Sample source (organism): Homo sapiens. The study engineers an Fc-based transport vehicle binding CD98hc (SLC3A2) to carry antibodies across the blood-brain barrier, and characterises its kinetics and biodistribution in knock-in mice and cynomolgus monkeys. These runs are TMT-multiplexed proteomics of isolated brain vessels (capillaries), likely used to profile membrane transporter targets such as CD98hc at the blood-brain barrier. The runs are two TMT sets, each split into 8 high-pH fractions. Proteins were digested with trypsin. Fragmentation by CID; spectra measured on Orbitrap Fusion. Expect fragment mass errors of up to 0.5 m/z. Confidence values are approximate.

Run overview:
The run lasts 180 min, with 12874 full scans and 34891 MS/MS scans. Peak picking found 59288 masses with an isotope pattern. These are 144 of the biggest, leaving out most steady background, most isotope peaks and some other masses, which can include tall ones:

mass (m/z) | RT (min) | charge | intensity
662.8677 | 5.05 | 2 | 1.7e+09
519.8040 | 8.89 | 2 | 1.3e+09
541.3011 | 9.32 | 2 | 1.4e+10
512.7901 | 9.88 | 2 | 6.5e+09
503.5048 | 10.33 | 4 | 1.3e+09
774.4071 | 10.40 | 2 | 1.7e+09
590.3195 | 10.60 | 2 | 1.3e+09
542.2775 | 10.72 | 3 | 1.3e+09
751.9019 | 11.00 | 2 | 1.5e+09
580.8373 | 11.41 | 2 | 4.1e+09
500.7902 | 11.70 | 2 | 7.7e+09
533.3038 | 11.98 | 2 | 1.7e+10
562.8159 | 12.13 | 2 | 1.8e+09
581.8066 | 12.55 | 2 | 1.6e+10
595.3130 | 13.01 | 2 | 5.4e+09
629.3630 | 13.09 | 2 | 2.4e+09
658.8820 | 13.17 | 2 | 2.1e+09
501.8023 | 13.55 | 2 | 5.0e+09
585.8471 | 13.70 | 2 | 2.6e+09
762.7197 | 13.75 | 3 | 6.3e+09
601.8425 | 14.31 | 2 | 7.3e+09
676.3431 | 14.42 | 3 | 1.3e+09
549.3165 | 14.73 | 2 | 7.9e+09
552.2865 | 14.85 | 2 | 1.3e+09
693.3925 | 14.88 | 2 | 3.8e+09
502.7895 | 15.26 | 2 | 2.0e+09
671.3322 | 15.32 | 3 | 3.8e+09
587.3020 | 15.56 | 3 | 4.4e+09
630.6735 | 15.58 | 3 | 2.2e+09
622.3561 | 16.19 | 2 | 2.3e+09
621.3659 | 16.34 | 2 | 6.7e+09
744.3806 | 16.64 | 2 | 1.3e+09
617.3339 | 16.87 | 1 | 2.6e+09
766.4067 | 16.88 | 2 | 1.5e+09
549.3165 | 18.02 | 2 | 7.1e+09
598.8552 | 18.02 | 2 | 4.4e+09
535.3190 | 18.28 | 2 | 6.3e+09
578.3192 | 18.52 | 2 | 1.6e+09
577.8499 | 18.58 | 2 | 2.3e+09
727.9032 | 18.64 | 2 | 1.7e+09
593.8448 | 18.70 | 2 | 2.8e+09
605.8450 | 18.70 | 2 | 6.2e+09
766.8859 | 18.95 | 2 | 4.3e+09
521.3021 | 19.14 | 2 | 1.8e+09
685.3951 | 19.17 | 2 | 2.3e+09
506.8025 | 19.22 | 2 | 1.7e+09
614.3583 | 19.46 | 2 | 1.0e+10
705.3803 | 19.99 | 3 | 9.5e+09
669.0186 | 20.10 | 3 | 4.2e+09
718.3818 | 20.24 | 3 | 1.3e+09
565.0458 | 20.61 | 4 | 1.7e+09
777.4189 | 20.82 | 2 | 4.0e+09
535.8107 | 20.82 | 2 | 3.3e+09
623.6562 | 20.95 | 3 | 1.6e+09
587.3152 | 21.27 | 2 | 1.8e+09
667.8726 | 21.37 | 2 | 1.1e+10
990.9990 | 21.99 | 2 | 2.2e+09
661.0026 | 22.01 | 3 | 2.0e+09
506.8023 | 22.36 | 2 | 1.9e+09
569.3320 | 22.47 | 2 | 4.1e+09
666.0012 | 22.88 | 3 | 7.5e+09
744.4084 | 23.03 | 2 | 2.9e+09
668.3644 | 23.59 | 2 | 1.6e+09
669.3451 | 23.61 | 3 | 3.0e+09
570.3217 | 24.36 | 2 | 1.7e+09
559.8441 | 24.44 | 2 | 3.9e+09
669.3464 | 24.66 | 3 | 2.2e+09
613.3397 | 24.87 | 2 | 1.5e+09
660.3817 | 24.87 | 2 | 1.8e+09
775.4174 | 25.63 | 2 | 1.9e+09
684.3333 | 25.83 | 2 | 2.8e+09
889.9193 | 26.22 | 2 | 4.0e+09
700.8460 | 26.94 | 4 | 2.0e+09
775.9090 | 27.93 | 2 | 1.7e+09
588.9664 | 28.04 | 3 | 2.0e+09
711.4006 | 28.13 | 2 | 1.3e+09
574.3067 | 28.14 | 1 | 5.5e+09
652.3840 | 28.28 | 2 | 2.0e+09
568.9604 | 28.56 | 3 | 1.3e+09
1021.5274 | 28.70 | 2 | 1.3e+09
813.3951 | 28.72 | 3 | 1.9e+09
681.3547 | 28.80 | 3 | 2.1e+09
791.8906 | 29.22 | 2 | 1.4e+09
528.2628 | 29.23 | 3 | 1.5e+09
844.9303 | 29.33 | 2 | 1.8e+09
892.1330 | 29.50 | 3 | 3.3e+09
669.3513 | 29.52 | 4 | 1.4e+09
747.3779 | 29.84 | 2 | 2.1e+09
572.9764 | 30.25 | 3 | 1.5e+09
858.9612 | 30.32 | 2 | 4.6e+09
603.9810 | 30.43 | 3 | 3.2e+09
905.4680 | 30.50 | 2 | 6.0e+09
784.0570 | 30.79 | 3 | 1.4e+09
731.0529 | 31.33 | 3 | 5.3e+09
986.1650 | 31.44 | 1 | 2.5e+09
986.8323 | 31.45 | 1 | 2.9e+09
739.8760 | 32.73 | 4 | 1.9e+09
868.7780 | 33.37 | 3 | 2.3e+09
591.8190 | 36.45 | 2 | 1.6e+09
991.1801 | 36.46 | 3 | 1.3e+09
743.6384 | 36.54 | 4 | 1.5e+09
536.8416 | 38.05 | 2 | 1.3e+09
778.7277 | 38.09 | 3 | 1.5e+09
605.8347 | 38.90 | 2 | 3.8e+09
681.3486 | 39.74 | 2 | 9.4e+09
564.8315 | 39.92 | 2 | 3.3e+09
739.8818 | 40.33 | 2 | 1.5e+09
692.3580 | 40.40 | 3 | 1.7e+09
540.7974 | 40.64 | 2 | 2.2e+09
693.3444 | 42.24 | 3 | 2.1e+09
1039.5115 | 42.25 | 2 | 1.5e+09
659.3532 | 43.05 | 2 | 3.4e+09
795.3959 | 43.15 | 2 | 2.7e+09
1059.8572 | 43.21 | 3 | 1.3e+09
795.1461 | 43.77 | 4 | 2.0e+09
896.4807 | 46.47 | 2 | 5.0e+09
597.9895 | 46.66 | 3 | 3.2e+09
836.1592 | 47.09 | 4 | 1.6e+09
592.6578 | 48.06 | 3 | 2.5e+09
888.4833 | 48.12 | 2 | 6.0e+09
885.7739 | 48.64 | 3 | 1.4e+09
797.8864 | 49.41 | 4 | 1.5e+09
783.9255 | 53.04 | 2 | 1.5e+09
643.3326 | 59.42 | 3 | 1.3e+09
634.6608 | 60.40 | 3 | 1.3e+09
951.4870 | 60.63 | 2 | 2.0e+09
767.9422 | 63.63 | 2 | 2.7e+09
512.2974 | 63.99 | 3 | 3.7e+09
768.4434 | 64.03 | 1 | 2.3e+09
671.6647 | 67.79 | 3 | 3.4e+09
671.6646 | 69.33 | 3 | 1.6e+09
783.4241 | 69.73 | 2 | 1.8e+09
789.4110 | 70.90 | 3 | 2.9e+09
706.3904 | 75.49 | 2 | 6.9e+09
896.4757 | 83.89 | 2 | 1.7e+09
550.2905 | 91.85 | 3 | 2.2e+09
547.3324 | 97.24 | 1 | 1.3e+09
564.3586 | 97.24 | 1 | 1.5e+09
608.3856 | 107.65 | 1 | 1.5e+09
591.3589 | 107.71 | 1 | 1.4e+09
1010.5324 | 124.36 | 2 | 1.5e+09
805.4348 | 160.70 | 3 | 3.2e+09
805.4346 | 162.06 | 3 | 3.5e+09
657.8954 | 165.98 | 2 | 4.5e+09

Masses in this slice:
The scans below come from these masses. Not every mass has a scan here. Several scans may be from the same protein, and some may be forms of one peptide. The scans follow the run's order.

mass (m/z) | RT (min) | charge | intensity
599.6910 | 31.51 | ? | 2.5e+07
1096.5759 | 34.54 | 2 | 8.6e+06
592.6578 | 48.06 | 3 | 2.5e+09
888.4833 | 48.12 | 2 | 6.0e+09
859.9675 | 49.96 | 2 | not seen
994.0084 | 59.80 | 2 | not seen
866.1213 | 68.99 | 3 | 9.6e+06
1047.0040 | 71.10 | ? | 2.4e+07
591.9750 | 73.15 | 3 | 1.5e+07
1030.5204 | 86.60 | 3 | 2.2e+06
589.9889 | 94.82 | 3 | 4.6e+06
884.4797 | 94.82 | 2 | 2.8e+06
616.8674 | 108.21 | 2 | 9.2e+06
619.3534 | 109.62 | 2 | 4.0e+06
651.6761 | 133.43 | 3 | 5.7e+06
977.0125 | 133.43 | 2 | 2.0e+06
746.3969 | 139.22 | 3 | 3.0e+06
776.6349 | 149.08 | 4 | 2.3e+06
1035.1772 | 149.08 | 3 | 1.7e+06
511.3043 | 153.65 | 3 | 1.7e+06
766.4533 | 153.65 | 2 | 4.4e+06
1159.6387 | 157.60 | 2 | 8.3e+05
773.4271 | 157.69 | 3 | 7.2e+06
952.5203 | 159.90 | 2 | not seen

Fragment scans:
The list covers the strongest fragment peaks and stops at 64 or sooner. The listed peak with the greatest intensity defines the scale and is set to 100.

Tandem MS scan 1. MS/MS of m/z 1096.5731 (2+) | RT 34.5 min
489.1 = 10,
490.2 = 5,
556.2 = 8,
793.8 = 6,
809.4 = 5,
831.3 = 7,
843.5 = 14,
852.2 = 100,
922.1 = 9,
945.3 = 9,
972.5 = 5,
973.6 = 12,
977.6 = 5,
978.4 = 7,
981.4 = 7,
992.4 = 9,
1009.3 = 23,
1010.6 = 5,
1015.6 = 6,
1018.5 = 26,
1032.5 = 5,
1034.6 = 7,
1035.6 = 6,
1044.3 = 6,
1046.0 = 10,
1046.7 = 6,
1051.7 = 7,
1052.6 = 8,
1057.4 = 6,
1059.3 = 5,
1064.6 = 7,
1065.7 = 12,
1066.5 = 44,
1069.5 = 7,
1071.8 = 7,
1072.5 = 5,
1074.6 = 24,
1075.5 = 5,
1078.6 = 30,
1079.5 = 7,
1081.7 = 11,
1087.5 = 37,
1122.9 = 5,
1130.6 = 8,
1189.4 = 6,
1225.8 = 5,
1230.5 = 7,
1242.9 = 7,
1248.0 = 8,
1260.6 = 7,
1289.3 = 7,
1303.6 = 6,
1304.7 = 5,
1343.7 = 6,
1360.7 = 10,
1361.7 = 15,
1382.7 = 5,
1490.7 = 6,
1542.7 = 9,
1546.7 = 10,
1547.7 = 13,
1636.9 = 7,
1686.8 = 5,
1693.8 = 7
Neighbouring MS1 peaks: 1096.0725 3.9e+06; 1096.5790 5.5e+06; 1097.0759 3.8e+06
ID: (tmt)-SGDRGETGPAGPAGPVGPVGAR picked at isotope +1
Est. probability: 25%
Protein: Collagen alpha-1(I) chain (COL1A1, P02452), if the peptide is right
Identified fragments:
489.1 → b3
556.2 → y6
809.4 → y9
831.3 → b6
852.2 → y19++
945.3 → b19++
972.5 → b8-NH3
973.6 → b20++
977.6 → y11
1009.3 → b21++
1034.6 → y12
1035.6 → y12 isotope
1069.5 → b9-NH3
1343.7 → y16-NH3
1360.7 → y16
1382.7 → b13
1546.7 → y18

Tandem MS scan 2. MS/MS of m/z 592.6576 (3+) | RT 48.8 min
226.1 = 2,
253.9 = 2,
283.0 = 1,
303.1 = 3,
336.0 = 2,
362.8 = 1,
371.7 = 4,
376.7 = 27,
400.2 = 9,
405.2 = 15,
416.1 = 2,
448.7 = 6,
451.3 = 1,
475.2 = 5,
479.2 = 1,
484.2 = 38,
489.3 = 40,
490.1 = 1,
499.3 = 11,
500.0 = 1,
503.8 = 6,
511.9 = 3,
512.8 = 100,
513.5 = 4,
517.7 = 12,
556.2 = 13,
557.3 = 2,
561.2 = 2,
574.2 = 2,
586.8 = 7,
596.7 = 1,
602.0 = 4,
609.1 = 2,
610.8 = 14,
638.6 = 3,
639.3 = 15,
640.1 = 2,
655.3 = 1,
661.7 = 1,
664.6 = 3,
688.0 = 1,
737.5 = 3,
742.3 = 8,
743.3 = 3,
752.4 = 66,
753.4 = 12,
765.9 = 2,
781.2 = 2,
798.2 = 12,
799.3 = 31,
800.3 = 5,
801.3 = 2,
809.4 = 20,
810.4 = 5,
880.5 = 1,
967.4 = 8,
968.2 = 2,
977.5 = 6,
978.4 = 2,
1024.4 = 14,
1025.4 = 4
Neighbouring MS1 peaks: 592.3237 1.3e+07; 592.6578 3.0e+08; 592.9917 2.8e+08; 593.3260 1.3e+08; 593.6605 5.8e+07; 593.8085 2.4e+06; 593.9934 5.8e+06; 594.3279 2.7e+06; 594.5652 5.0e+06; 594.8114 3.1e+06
ID: (tmt)-GETGPAGPAGPVGPVGAR
Est. probability: 99%
Protein: Collagen alpha-1(I) chain (COL1A1, P02452)
Identified fragments:
303.1 → y3
376.7 → y8++
400.2 → b7++
405.2 → y9++
416.1 → b2
475.2 → b9-H2O++
484.2 → b9++
489.3 → y11++ or a3
499.3 → y5
503.8 → b10-H2O++
512.8 → b10++
517.7 → y12++
556.2 → y6 or b4-H2O
610.8 → b12++
639.3 → b13++
737.5 → b15++
742.3 → b6
743.3 → b6 isotope
752.4 → y8
753.4 → y8 isotope
799.3 → b7
800.3 → b7 isotope
809.4 → y9
810.4 → y9 isotope
967.4 → b9
968.2 → b9 isotope
977.5 → y11
978.4 → y11 isotope
1024.4 → b10
1025.4 → b10 isotope

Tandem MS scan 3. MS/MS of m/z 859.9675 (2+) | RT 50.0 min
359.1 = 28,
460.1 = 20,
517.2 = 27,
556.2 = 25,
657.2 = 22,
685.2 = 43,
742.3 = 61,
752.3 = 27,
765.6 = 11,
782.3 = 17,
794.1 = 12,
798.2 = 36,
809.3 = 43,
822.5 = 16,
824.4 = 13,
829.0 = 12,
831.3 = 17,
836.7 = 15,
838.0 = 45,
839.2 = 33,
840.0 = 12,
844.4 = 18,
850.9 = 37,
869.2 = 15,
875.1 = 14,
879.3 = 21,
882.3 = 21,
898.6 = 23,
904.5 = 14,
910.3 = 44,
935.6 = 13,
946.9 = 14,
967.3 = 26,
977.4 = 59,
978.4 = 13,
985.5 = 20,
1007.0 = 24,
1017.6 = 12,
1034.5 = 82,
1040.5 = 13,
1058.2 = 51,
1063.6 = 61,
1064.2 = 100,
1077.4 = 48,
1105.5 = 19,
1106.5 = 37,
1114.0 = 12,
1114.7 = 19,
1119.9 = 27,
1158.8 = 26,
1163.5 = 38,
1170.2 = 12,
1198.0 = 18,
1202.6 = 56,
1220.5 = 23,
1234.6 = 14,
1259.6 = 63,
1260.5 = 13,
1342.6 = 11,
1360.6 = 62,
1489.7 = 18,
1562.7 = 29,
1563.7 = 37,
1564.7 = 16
Relative to scan 2, the neutral mass is about 57.03 Da lighter. The peaks in common include that scan's y8, y9 and y11. Moved by the same mass: that scan's b2 to 359.1 (b1 here), b6 to 685.2 (b5 here), b7 to 742.3 (b6 here), b9 to 910.3 (b8 here), b10 to 967.3 (b9 here).
ID: (tmt)-ETGPAGPAGPVGPVGAR
Est. probability: 90%
Protein: Collagen alpha-1(I) chain (COL1A1, P02452)
Identified fragments:
359.1 → b1
460.1 → b2
517.2 → b3
556.2 → y6
657.2 → a5
685.2 → b5
742.3 → b6
752.3 → y8
809.3 → y9
850.9 → parent-H2O++
910.3 → b8
967.3 → b9
977.4 → y11
978.4 → y11 isotope
1034.5 → y12
1105.5 → y13
1163.5 → b11
1202.6 → y14
1220.5 → b12
1259.6 → y15
1260.5 → y15 isotope
1342.6 → y16-H2O
1360.6 → y16

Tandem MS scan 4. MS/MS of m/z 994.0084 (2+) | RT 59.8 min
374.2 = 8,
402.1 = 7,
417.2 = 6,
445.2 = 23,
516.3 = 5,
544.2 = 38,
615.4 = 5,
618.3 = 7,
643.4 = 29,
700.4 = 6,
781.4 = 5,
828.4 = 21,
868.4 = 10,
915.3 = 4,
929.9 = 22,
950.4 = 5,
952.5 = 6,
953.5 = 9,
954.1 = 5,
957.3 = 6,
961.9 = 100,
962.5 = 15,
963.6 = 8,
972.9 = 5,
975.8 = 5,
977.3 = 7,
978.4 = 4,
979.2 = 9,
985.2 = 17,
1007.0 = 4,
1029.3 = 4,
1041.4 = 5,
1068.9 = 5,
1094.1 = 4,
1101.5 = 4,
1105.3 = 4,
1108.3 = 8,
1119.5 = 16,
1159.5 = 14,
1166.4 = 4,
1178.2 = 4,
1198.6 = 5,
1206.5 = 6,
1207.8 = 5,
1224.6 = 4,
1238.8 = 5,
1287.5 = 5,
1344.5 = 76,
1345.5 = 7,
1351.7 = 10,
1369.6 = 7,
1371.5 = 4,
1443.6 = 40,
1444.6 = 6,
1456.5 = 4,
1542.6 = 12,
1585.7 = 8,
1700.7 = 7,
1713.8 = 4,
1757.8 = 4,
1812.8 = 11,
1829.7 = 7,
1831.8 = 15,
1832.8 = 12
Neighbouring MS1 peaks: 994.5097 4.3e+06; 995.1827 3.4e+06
ID: (tmt)-GSAVVGQYQSYSEQVR
Est. probability: 99%
Protein: GDH/6PGL endoplasmic bifunctional protein (H6PD, O95479)
Identified fragments:
374.2 → b2
402.1 → y3
417.2 → a3
445.2 → b3
516.3 → a4
544.2 → b4
615.4 → a5
618.3 → y5
643.4 → b5
700.4 → b6
781.4 → y6
828.4 → b7
868.4 → y7
985.2 → parent-H2O++
1101.5 → b9-H2O
1119.5 → b9
1159.5 → y9
1206.5 → b10
1287.5 → y10
1344.5 → y11
1345.5 → y11 isotope
1351.7 → b11-H2O
1369.6 → b11
1443.6 → y12
1444.6 → y12 isotope
1542.6 → y13
1585.7 → b13
1700.7 → y15
1713.8 → b14
1812.8 → b15

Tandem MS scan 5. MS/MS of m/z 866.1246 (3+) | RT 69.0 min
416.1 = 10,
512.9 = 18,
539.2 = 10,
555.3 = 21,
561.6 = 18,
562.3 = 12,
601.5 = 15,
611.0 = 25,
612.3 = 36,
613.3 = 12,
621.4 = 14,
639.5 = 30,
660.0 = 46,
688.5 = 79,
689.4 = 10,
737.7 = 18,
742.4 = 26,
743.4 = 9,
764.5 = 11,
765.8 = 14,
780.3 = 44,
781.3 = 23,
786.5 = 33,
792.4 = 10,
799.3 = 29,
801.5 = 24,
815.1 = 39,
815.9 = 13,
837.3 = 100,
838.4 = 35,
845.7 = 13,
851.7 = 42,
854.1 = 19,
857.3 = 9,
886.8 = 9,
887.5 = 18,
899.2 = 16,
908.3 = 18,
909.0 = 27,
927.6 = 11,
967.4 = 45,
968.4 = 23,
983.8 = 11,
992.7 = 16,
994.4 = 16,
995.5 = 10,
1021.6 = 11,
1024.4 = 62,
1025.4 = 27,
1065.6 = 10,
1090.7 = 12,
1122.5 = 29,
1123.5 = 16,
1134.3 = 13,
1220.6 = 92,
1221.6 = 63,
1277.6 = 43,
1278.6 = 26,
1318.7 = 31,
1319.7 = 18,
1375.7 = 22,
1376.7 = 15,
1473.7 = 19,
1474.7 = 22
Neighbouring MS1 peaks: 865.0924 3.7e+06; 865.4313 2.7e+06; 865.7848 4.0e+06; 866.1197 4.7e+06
ID: (tmt)-GETGPAGPAGPVGPVGARGPAGPQ(deam)GPR picked at isotope +2
Est. probability: 25%
Protein: Collagen alpha-1(I) chain (COL1A1, P02452), if the peptide is right
Identified fragments:
416.1 → b2
555.3 → y5
611.0 → y13++ or b12++
612.3 → y6
613.3 → y6 isotope
639.5 → b13++
737.7 → y16++ or b15++
742.4 → b6
743.4 → b6 isotope
765.8 → b16++
780.3 → y8
792.4 → b17-H2O++
799.3 → b7
801.5 → b17++
837.3 → y9
838.4 → y9 isotope
967.4 → b9
968.4 → b9 isotope
1024.4 → b10
1025.4 → b10 isotope
1220.6 → y13 or b12
1277.6 → b13
1278.6 → b13 isotope
1473.7 → y16 or b15

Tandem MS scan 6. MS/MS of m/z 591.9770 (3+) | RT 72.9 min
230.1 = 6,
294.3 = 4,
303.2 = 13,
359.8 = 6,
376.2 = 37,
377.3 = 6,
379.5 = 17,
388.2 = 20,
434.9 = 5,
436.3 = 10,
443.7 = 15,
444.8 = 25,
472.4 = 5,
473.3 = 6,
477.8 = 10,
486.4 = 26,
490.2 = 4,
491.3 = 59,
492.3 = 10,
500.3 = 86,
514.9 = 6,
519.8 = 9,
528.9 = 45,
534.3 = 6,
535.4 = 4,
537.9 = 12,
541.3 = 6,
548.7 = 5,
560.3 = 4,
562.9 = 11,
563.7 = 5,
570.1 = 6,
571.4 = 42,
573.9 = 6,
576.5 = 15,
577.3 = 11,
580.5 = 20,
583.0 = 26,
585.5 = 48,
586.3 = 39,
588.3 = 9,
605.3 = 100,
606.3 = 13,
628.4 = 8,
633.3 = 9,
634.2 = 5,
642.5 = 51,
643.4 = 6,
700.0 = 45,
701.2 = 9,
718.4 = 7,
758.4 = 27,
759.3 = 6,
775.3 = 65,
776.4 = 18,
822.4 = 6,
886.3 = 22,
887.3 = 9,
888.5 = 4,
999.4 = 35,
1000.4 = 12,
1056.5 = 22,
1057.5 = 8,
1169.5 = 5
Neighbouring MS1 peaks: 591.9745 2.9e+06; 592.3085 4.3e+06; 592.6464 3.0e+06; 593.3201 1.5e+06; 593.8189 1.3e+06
ID: VGHDYQWIGLNDK(tmt)
Est. probability: 99%
Protein: Versican core protein (VCAN, P13611)
Identified fragments:
303.2 → y3++
359.8 → y4++
376.2 → y1
377.3 → y1 isotope
388.2 → y5++
436.3 → y6-NH3++ or y6-H2O++
443.7 → b7++
444.8 → y6++
473.3 → y2-H2O
491.3 → y2
492.3 → y2 isotope
500.3 → b8++
519.8 → b9-H2O++
528.9 → b9++
537.9 → y7++
585.5 → b10++
588.3 → y3-NH3
605.3 → y3
606.3 → y3 isotope
633.3 → b11-H2O++
642.5 → b11++
700.0 → b12++
718.4 → y4
758.4 → y5-NH3
759.3 → y5-NH3 isotope
775.3 → y5
776.4 → y5 isotope
886.3 → b7
887.3 → b7 isotope
999.4 → b8
1000.4 → b8 isotope
1056.5 → b9
1057.5 → b9 isotope
1169.5 → b10

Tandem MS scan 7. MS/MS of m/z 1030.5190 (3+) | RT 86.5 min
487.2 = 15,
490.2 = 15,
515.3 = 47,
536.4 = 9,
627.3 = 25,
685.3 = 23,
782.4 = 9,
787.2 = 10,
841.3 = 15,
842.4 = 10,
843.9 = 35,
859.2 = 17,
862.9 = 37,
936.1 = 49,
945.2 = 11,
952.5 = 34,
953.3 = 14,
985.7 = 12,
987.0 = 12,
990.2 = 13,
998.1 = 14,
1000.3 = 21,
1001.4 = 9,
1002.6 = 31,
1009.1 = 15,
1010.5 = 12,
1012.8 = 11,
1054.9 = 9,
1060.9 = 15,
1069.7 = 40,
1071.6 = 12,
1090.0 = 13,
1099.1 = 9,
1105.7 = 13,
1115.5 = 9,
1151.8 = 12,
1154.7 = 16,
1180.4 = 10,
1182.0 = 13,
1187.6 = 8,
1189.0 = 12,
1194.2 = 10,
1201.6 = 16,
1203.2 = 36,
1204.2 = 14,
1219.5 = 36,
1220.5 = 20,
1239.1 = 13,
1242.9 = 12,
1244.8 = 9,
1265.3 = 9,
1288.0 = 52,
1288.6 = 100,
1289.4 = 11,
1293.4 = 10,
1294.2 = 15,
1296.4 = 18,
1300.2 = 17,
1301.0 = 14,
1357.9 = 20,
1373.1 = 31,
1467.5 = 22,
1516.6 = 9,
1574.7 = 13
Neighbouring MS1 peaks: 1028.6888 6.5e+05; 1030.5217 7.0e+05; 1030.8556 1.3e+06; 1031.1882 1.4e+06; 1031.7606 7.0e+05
ID: (tmt)-DGLP(ox)GPP(ox)GPP(ox)GP(ox)PSPEFETETLHNK(tmt)
Est. probability: 25%
Alternative assignments: (tmt)-DGLP(ox)GPP(ox)GPP(ox)GPP(ox)SPEFETETLHNK(tmt) 25%; (tmt)-DGLP(ox)GPP(ox)GP(ox)PGPP(ox)SPEFETETLHNK(tmt) 10%; (tmt)-DGLP(ox)GPP(ox)GP(ox)PGP(ox)PSPEFETETLHNK(tmt) 10%
These differ only in where the modification sits.
Protein: Collagen alpha-6(IV) chain (COL4A6, Q14031), if the peptide is right
Identified fragments (top candidate):
487.2 → a3
490.2 → y2
515.3 → b3
536.4 → y7++
627.3 → y3
685.3 → b5
782.4 → b6
862.9 → b16-H2O++
936.1 → y14++
952.5 → b8
953.3 → b8 isotope
1010.5 → b18++
1069.7 → y17++
1071.6 → y7
1154.7 → y19++
1194.2 → y20-H2O++
1201.6 → b11-H2O
1203.2 → y20++
1219.5 → b11
1220.5 → b11 isotope
1288.0 → y22++
1357.9 → b24++
1373.1 → y24++
1516.6 → b14

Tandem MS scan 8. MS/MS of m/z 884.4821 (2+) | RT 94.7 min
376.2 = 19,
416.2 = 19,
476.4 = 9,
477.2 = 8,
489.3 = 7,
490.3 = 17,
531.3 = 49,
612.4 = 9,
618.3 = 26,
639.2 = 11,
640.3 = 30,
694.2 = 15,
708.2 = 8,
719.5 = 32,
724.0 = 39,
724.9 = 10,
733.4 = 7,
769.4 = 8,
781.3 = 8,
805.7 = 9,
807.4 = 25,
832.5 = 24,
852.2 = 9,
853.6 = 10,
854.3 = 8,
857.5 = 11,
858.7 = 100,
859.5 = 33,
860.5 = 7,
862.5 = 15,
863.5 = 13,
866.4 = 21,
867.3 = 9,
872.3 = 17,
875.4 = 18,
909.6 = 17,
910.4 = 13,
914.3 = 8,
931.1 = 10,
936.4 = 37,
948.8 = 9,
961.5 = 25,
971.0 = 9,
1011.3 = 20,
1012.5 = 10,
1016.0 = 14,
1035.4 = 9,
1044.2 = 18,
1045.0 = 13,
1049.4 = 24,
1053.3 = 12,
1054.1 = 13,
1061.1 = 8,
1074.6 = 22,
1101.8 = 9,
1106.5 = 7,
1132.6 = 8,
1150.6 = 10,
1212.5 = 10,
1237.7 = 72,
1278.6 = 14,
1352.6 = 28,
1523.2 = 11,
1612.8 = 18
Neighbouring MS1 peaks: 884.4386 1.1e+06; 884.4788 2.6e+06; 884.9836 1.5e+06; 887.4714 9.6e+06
ID: (tmt)-ADDYIEITGAGGK(tmt)
Est. probability: 99%
Protein: Deoxynucleoside triphosphate triphosphohydrolase SAMHD1 (SAMHD1, Q9Y3Z3)
Identified fragments:
376.2 → y1
416.2 → b2
490.3 → y3
531.3 → b3
618.3 → y5
694.2 → b4
719.5 → y6
807.4 → b5
832.5 → y7
875.4 → parent-H2O++
936.4 → b6
961.5 → y8
1049.4 → b7
1074.6 → y9
1132.6 → b8-H2O
1150.6 → b8
1237.7 → y10
1278.6 → b10
1352.6 → y11

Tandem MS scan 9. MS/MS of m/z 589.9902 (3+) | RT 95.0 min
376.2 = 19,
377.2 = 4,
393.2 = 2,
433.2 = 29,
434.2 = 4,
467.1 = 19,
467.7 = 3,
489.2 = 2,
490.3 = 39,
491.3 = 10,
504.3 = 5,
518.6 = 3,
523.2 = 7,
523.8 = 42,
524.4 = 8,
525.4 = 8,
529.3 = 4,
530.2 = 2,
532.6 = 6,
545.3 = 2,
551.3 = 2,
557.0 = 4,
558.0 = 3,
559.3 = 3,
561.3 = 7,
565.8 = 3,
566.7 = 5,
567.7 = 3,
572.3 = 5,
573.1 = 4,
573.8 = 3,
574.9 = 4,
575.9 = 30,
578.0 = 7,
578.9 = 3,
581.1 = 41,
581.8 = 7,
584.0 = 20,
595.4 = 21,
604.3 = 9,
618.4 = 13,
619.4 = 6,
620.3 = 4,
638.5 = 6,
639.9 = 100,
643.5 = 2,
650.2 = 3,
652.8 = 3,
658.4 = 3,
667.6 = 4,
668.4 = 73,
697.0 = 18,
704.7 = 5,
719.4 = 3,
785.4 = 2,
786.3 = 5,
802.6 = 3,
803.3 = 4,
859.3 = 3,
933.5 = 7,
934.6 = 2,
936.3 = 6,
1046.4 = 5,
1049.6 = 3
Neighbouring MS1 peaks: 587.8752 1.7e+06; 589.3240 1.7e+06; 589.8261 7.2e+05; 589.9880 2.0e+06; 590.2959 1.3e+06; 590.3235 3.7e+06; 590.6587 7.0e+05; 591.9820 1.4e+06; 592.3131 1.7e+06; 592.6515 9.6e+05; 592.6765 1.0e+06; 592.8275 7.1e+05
The same neutral mass as scan 8, at another charge and at about the same time. Shared peaks include scan 8's b7, y1, y3, y5 and y6.
ID: (tmt)-ADDYIEITGAGGK(tmt)
Est. probability: 99%
Protein: Deoxynucleoside triphosphate triphosphohydrolase SAMHD1 (SAMHD1, Q9Y3Z3)
Identified fragments:
376.2 → y1
377.2 → y1 isotope
433.2 → y2
434.2 → y2 isotope
490.3 → y3
491.3 → y3 isotope
561.3 → y4
575.9 → b8++
584.0 → parent-H2O+++
595.4 → b9-H2O++
604.3 → b9++
618.4 → y5
639.9 → b10++
668.4 → b11++
697.0 → b12++
719.4 → y6
1049.6 → b7

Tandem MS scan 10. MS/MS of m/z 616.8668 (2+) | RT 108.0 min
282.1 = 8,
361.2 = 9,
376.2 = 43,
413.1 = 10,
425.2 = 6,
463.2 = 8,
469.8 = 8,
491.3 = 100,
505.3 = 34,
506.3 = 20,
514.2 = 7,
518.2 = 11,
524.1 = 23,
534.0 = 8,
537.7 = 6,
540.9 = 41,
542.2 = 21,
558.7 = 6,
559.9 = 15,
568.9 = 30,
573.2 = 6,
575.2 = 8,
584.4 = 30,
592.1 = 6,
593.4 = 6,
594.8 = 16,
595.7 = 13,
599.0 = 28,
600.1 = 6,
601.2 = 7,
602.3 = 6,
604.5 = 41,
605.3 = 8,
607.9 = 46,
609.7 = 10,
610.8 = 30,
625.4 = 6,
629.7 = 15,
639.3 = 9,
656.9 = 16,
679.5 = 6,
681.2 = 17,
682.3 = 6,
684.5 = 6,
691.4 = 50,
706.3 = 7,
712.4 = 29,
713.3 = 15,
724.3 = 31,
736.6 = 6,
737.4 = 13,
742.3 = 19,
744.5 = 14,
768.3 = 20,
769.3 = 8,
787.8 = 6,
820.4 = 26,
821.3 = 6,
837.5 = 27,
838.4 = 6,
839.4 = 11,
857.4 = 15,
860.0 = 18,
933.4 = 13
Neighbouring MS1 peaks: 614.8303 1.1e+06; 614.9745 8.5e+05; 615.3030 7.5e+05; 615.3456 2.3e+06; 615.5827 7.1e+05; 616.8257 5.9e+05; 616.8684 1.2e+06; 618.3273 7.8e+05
ID: VSILESLDK(tmt)
Est. probability: 99%
Protein: cAMP-dependent protein kinase type I-alpha regulatory subunit (PRKAR1A, P10644)
Identified fragments:
282.1 → b3-H2O
376.2 → y1
413.1 → b4
491.3 → y2
514.2 → a5
542.2 → b5
604.5 → y3
607.9 → parent-H2O++
691.4 → y4
724.3 → b7-H2O
742.3 → b7
820.4 → y5
821.3 → y5 isotope
839.4 → b8-H2O
857.4 → b8
933.4 → y6

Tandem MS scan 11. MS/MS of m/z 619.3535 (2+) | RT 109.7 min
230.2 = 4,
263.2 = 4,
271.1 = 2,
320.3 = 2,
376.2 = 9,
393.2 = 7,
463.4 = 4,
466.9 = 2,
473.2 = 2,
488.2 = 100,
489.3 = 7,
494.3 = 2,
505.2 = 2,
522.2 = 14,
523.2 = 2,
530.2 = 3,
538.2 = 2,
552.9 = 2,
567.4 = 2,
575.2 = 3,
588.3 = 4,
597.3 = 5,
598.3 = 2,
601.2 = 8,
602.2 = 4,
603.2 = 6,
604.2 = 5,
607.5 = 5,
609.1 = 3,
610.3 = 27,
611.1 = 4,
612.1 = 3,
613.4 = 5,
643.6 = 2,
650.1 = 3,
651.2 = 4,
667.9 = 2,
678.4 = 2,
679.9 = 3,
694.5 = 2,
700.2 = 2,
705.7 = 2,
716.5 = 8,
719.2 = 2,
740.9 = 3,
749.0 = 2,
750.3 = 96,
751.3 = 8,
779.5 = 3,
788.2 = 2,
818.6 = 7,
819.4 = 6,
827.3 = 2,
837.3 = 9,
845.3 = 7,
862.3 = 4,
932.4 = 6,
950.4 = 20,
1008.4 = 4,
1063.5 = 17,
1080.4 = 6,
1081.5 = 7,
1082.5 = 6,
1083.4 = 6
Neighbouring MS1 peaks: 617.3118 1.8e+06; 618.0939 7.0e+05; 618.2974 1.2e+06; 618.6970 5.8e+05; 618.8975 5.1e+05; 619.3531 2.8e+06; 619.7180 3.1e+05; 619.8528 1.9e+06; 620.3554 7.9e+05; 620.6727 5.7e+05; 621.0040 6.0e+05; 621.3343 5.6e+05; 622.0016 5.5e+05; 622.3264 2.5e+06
ID: (tmt)-YEIN(deam)SLIR
Est. probability: 99%
Protein: Versican core protein (VCAN, P13611)
Identified fragments:
271.1 → y2-NH3
393.2 → b1
488.2 → y4
489.3 → y4 isotope
522.2 → b2
523.2 → b2 isotope
603.2 → y5
610.3 → parent-H2O++
716.5 → y6
750.3 → b4
751.3 → b4 isotope
837.3 → b5
932.4 → b6-H2O
950.4 → b6
1063.5 → b7

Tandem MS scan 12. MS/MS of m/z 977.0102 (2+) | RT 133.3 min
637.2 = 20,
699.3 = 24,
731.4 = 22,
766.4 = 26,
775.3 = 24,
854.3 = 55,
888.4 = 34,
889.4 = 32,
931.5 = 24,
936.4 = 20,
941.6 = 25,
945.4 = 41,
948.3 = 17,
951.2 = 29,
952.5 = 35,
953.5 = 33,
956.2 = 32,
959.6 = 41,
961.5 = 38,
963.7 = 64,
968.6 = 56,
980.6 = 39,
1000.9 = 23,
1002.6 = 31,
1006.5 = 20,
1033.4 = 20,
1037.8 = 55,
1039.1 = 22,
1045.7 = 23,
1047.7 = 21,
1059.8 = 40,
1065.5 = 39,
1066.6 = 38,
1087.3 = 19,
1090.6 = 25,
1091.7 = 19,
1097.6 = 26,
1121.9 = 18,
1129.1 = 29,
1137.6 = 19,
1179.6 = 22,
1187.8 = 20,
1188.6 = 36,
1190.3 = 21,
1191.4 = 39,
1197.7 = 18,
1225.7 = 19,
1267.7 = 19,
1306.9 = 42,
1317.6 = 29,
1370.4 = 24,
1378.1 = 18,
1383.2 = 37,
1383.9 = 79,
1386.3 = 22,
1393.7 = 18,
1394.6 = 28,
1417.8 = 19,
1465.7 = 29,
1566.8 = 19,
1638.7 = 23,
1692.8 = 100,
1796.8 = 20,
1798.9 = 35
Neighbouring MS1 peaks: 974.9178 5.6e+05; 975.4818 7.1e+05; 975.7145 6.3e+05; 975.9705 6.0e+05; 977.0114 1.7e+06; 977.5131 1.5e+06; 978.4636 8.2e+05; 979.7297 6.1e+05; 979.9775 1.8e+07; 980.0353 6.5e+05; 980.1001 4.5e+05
ID: (tmt)-SATANTILGEEIFDSR
Est. probability: 90%
Protein: GTPase IMAP family member 7 (GIMAP7, Q8NHV1)
Identified fragments:
637.2 → y5
766.4 → y6
775.3 → b6
888.4 → b7
952.5 → y8
1065.5 → y9
1187.8 → b10
1393.7 → y12

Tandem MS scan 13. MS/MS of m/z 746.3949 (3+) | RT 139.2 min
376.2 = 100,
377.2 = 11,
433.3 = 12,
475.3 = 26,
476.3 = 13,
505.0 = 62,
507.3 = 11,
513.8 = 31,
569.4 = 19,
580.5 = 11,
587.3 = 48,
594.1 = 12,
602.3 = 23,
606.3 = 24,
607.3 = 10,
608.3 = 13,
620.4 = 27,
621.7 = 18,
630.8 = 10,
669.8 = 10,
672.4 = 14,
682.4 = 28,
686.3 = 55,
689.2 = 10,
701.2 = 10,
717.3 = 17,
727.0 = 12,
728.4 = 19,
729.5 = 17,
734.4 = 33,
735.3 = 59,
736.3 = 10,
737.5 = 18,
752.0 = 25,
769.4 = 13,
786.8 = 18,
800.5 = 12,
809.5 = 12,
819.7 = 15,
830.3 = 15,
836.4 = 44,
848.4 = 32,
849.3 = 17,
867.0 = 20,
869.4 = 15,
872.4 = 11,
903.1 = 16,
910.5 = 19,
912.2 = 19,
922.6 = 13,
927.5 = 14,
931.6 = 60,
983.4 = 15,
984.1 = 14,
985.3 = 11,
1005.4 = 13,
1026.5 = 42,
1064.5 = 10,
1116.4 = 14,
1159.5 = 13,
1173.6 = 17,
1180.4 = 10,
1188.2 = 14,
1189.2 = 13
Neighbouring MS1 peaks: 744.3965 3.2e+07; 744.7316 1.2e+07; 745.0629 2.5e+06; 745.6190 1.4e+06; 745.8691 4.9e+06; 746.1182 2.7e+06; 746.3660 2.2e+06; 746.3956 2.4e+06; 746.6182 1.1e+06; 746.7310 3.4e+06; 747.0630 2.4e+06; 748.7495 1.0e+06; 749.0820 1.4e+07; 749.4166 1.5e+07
ID: (tmt)-PNQISGTVFSELDDEK(tmt)
Est. probability: 99%
Protein: Formin-like protein 3 (FMNL3, Q8IVF7)
Identified fragments:
376.2 → y1
377.2 → y1 isotope
505.0 → b8-H2O++
513.8 → b8++
587.3 → b9++
602.3 → y3-H2O
606.3 → y8++
620.4 → y3
630.8 → b10++
682.4 → b4
686.3 → b11-H2O++
717.3 → y4-H2O
735.3 → y4
736.3 → y4 isotope
752.0 → b12++
769.4 → b5
800.5 → b13-H2O++
809.5 → b13++
848.4 → y5
849.3 → y5 isotope
867.0 → b14++
922.6 → b15-H2O++
927.5 → b7
931.6 → b15++
1026.5 → b8
1064.5 → y7
1173.6 → b9

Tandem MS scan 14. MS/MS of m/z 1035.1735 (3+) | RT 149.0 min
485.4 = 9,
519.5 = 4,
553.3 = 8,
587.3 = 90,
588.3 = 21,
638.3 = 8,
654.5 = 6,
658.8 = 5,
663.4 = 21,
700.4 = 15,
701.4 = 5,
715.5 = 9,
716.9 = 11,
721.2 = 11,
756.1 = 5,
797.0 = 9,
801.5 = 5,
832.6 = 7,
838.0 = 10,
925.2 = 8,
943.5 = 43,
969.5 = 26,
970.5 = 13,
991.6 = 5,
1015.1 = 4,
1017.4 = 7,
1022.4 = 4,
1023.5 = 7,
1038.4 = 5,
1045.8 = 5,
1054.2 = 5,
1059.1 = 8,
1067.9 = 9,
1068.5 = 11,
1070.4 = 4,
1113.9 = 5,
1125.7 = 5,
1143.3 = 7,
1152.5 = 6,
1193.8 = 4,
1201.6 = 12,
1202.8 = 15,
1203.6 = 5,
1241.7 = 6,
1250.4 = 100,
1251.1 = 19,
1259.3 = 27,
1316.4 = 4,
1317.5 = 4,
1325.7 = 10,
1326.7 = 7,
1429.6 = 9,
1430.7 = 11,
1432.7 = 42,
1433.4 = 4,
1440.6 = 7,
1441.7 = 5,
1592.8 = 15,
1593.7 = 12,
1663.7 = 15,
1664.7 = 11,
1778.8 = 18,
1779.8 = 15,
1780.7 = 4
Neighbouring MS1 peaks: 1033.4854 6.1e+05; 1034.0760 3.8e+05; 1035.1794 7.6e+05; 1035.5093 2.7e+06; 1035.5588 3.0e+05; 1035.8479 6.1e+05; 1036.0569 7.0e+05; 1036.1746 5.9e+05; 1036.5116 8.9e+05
ID: (tmt)-DSYSGDALYDLYADPDGSPATLPGGK(tmt)
Est. probability: 99%
Protein: APC membrane recruitment protein 2 (AMER2, Q8N7J2)
Identified fragments:
485.4 → y8++
587.3 → y4
588.3 → y4 isotope
663.4 → y12++
700.4 → y5
701.4 → y5 isotope
715.5 → b11++
797.0 → b12++
801.5 → y6
832.6 → b13++
838.0 → y15++
925.2 → b7
943.5 → y17-H2O++ or y17-NH3++
969.5 → y8
970.5 → y8 isotope
1038.4 → b8
1059.1 → b18-H2O++
1067.9 → b18++
1125.7 → y20++
1201.6 → b9
1202.8 → b21++ or y22-H2O++
1250.4 → b22-H2O++
1259.3 → b22++
1325.7 → y12
1326.7 → y12 isotope
1429.6 → b11
1592.8 → b12
1593.7 → b12 isotope
1663.7 → b13
1664.7 → b13 isotope
1778.8 → b14
1779.8 → b14 isotope

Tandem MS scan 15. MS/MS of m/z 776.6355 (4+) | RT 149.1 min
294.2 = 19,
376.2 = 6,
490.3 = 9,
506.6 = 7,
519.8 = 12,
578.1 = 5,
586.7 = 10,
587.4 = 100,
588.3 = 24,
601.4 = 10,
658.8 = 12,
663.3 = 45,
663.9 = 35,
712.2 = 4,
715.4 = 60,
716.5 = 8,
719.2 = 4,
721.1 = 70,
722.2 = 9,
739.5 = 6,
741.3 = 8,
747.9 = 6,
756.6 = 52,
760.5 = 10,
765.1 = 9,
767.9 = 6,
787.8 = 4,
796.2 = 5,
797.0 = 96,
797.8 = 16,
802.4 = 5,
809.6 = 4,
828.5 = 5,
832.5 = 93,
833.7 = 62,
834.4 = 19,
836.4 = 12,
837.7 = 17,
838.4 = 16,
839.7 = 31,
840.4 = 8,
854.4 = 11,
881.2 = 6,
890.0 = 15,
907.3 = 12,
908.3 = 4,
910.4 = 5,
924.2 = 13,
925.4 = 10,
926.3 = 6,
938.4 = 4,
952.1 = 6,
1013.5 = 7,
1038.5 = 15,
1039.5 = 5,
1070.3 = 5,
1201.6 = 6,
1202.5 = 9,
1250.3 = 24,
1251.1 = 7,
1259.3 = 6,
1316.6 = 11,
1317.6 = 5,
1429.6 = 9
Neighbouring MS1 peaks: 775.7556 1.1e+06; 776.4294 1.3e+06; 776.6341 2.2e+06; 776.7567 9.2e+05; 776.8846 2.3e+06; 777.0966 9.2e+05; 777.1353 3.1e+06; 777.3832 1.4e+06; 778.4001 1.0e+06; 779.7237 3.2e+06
The same neutral mass as scan 14, at another charge and at about the same time. The peaks in common include that scan's b11, b11++, b12++, b13++, b22++, y4, y12++ and y15++.
ID: (tmt)-DSYSGDALYDLYADPDGSPATLPGGK(tmt)
Est. probability: 99%
Protein: APC membrane recruitment protein 2 (AMER2, Q8N7J2)
Identified fragments:
294.2 → y4++
376.2 → y1
490.3 → y3
519.8 → b8++ or y9-H2O++
587.4 → y4
588.3 → y4 isotope
601.4 → b9++
658.8 → b10++
663.3 → y12++
715.4 → b11++
721.1 → y13++
739.5 → b5
756.6 → y14++
797.0 → b12++
832.5 → b13++
836.4 → b6-H2O
837.7 → y15++
854.4 → b6
890.0 → b14++
907.3 → b7-H2O
908.3 → b7-H2O isotope
938.4 → b15++
952.1 → y17++
1038.5 → b8
1039.5 → b8 isotope
1201.6 → b9
1202.5 → b21++ or y22-H2O++
1250.3 → b22-H2O++
1259.3 → b22++
1316.6 → b10
1317.6 → b10 isotope
1429.6 → b11

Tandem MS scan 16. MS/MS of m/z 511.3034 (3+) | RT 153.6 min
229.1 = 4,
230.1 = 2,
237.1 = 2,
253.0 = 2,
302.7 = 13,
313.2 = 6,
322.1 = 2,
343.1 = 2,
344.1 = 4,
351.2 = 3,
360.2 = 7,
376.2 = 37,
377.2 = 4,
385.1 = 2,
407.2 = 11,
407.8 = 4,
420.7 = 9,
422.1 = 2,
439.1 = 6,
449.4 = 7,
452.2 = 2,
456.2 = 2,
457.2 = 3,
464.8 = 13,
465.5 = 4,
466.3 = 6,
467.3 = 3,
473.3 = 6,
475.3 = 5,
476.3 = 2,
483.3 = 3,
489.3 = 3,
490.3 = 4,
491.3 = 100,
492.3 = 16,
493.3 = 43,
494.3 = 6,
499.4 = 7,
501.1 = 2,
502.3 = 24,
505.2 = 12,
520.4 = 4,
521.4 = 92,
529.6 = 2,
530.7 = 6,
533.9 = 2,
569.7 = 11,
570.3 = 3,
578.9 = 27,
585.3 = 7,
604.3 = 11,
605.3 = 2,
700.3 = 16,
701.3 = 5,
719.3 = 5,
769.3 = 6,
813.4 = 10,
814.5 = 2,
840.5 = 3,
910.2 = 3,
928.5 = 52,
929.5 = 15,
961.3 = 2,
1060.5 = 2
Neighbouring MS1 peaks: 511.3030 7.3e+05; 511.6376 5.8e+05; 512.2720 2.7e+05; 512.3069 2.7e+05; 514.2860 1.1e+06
ID: (tmt)-ILEDLDLDK(tmt)
Est. probability: 99%
Protein: Formin-like protein 3 (FMNL3, Q8IVF7)
Identified fragments:
302.7 → y3++
360.2 → y4++
376.2 → y1
377.2 → y1 isotope
407.2 → b5++
464.8 → b6++
473.3 → y2-H2O
491.3 → y2
492.3 → y2 isotope
505.2 → parent-H2O+++
521.4 → b7++
569.7 → b8-H2O++
578.9 → b8++
585.3 → b3
604.3 → y3
605.3 → y3 isotope
700.3 → b4
701.3 → b4 isotope
719.3 → y4
813.4 → b5
928.5 → b6
929.5 → b6 isotope

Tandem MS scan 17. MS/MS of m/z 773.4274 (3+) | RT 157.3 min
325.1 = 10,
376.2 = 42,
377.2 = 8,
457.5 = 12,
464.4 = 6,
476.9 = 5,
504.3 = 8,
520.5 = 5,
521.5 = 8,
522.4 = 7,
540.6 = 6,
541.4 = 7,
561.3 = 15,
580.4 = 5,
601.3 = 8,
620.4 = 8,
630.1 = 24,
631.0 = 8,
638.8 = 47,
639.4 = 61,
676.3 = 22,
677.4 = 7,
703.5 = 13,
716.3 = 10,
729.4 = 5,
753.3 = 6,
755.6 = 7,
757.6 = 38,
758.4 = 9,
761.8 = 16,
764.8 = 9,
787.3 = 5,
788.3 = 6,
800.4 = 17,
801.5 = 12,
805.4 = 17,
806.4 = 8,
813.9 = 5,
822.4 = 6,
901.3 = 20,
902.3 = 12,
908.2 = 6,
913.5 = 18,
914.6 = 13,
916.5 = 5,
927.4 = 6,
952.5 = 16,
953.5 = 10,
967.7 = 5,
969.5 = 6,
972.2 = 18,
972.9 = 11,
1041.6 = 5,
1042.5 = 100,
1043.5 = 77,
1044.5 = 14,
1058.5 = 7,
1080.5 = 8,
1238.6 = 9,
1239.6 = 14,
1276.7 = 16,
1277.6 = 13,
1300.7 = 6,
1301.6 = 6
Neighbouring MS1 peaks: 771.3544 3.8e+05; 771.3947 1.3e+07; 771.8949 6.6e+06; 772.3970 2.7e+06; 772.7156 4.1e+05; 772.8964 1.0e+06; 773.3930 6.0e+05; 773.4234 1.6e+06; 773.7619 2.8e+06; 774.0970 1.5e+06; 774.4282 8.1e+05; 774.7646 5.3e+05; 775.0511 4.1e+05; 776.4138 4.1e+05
ID: (tmt)-LTVADALEPVQFEDGQK(tmt)
Est. probability: 99%
Protein: cAMP-dependent protein kinase type I-alpha regulatory subunit (PRKAR1A, P10644)
Identified fragments:
376.2 → y1
377.2 → y1 isotope
457.5 → b7++
476.9 → y6++
504.3 → y2
540.6 → y7++
561.3 → y3
638.8 → y9++
676.3 → y4
677.4 → y4 isotope
703.5 → y10++
729.4 → b5
757.6 → b12++
787.3 → y5-H2O
788.3 → y5-NH3
800.4 → b6
805.4 → y5
806.4 → y5 isotope
913.5 → b7
914.6 → b7 isotope
952.5 → y6
953.5 → y6 isotope
972.2 → b16++
1042.5 → b8
1043.5 → b8 isotope
1080.5 → y7
1238.6 → b10
1276.7 → y9
1277.6 → y9 isotope

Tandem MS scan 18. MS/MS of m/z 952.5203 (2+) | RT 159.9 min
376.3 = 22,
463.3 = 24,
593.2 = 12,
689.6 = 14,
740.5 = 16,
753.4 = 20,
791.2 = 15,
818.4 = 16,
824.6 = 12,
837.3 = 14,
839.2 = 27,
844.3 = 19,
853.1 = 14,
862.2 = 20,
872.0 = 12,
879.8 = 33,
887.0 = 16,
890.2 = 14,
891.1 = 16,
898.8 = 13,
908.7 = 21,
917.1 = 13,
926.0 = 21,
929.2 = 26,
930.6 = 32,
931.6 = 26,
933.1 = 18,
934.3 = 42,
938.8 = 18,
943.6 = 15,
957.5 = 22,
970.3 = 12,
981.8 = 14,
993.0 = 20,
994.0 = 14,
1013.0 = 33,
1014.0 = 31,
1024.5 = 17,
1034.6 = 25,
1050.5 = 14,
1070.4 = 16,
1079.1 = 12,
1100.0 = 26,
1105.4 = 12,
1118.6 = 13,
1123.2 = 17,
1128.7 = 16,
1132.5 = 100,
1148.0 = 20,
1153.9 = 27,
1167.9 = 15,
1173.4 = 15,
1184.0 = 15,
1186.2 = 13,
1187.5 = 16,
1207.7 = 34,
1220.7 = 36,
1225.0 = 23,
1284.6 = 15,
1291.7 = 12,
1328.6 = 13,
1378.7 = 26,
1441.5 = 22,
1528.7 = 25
ID: ESPLVSAWSEELISK(tmt)
Est. probability: 90%
Protein: GDH/6PGL endoplasmic bifunctional protein (H6PD, O95479)
Identified fragments:
376.3 → y1
463.3 → y2
689.6 → y4
818.4 → y5
943.6 → parent-H2O++
957.5 → b9
1034.6 → y7
1187.5 → a11
1220.7 → y8
1291.7 → y9
1328.6 → b12
1378.7 → y10
1528.7 → b14

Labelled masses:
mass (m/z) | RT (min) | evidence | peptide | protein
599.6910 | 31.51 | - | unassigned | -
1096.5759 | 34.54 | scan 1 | (tmt)-SGDRGETGPAGPAGPVGPVGAR picked at isotope +1 (only a guess) | COL1A1, if the peptide is right
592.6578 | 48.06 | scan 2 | (tmt)-GETGPAGPAGPVGPVGAR | COL1A1
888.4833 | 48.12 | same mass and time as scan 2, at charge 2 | (tmt)-GETGPAGPAGPVGPVGAR | COL1A1
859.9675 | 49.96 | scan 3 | (tmt)-ETGPAGPAGPVGPVGAR | COL1A1
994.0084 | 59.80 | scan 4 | (tmt)-GSAVVGQYQSYSEQVR | H6PD
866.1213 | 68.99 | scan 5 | (tmt)-GETGPAGPAGPVGPVGARGPAGPQ(deam)GPR picked at isotope +2 (only a guess) | COL1A1, if the peptide is right
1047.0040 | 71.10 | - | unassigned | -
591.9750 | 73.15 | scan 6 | VGHDYQWIGLNDK(tmt) | VCAN
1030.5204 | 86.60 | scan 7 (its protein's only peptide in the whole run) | (tmt)-DGLP(ox)GPP(ox)GPP(ox)GP(ox)PSPEFETETLHNK(tmt) (only a guess) | COL4A6, if the peptide is right (rests on one peptide)
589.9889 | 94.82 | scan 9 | (tmt)-ADDYIEITGAGGK(tmt) | SAMHD1
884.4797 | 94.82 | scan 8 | (tmt)-ADDYIEITGAGGK(tmt) | SAMHD1
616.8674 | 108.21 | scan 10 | VSILESLDK(tmt) | PRKAR1A
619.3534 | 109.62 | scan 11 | (tmt)-YEIN(deam)SLIR | VCAN
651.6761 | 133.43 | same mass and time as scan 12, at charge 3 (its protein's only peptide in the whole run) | (tmt)-SATANTILGEEIFDSR | GIMAP7 (rests on one peptide)
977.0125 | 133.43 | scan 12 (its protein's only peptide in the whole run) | (tmt)-SATANTILGEEIFDSR | GIMAP7 (rests on one peptide)
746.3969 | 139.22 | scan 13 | (tmt)-PNQISGTVFSELDDEK(tmt) | FMNL3
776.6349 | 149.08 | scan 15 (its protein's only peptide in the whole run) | (tmt)-DSYSGDALYDLYADPDGSPATLPGGK(tmt) | AMER2 (rests on one peptide)
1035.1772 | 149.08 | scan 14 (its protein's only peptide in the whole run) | (tmt)-DSYSGDALYDLYADPDGSPATLPGGK(tmt) | AMER2 (rests on one peptide)
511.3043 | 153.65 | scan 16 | (tmt)-ILEDLDLDK(tmt) | FMNL3
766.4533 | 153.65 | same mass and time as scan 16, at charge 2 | (tmt)-ILEDLDLDK(tmt) | FMNL3
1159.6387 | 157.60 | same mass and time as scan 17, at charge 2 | (tmt)-LTVADALEPVQFEDGQK(tmt) | PRKAR1A
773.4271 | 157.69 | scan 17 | (tmt)-LTVADALEPVQFEDGQK(tmt) | PRKAR1A
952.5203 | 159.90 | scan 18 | ESPLVSAWSEELISK(tmt) | H6PD

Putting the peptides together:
- Scans 2 and 3: 2 peptides of Collagen alpha-1(I) chain (COL1A1, P02452). These scans cover residues 1067-1084 of its 1464 residues. Scans 1 and 5 may belong here too.
- Scans 4 and 18: 2 peptides of GDH/6PGL endoplasmic bifunctional protein (H6PD, O95479). These scans cover residues 306-321 and 552-566 of its 791 residues.
- Scans 6 and 11: 2 peptides of Versican core protein (VCAN, P13611). These scans cover residues 3219-3231 and 3315-3322 of its 3396 residues.
- Scans 10 and 17: 2 peptides of cAMP-dependent protein kinase type I-alpha regulatory subunit (PRKAR1A, P10644). These scans cover residues 253-261 and 265-281 of its 381 residues.
- Scans 13 and 16: 2 peptides of Formin-like protein 3 (FMNL3, Q8IVF7). These scans cover residues 581-605 of its 1028 residues.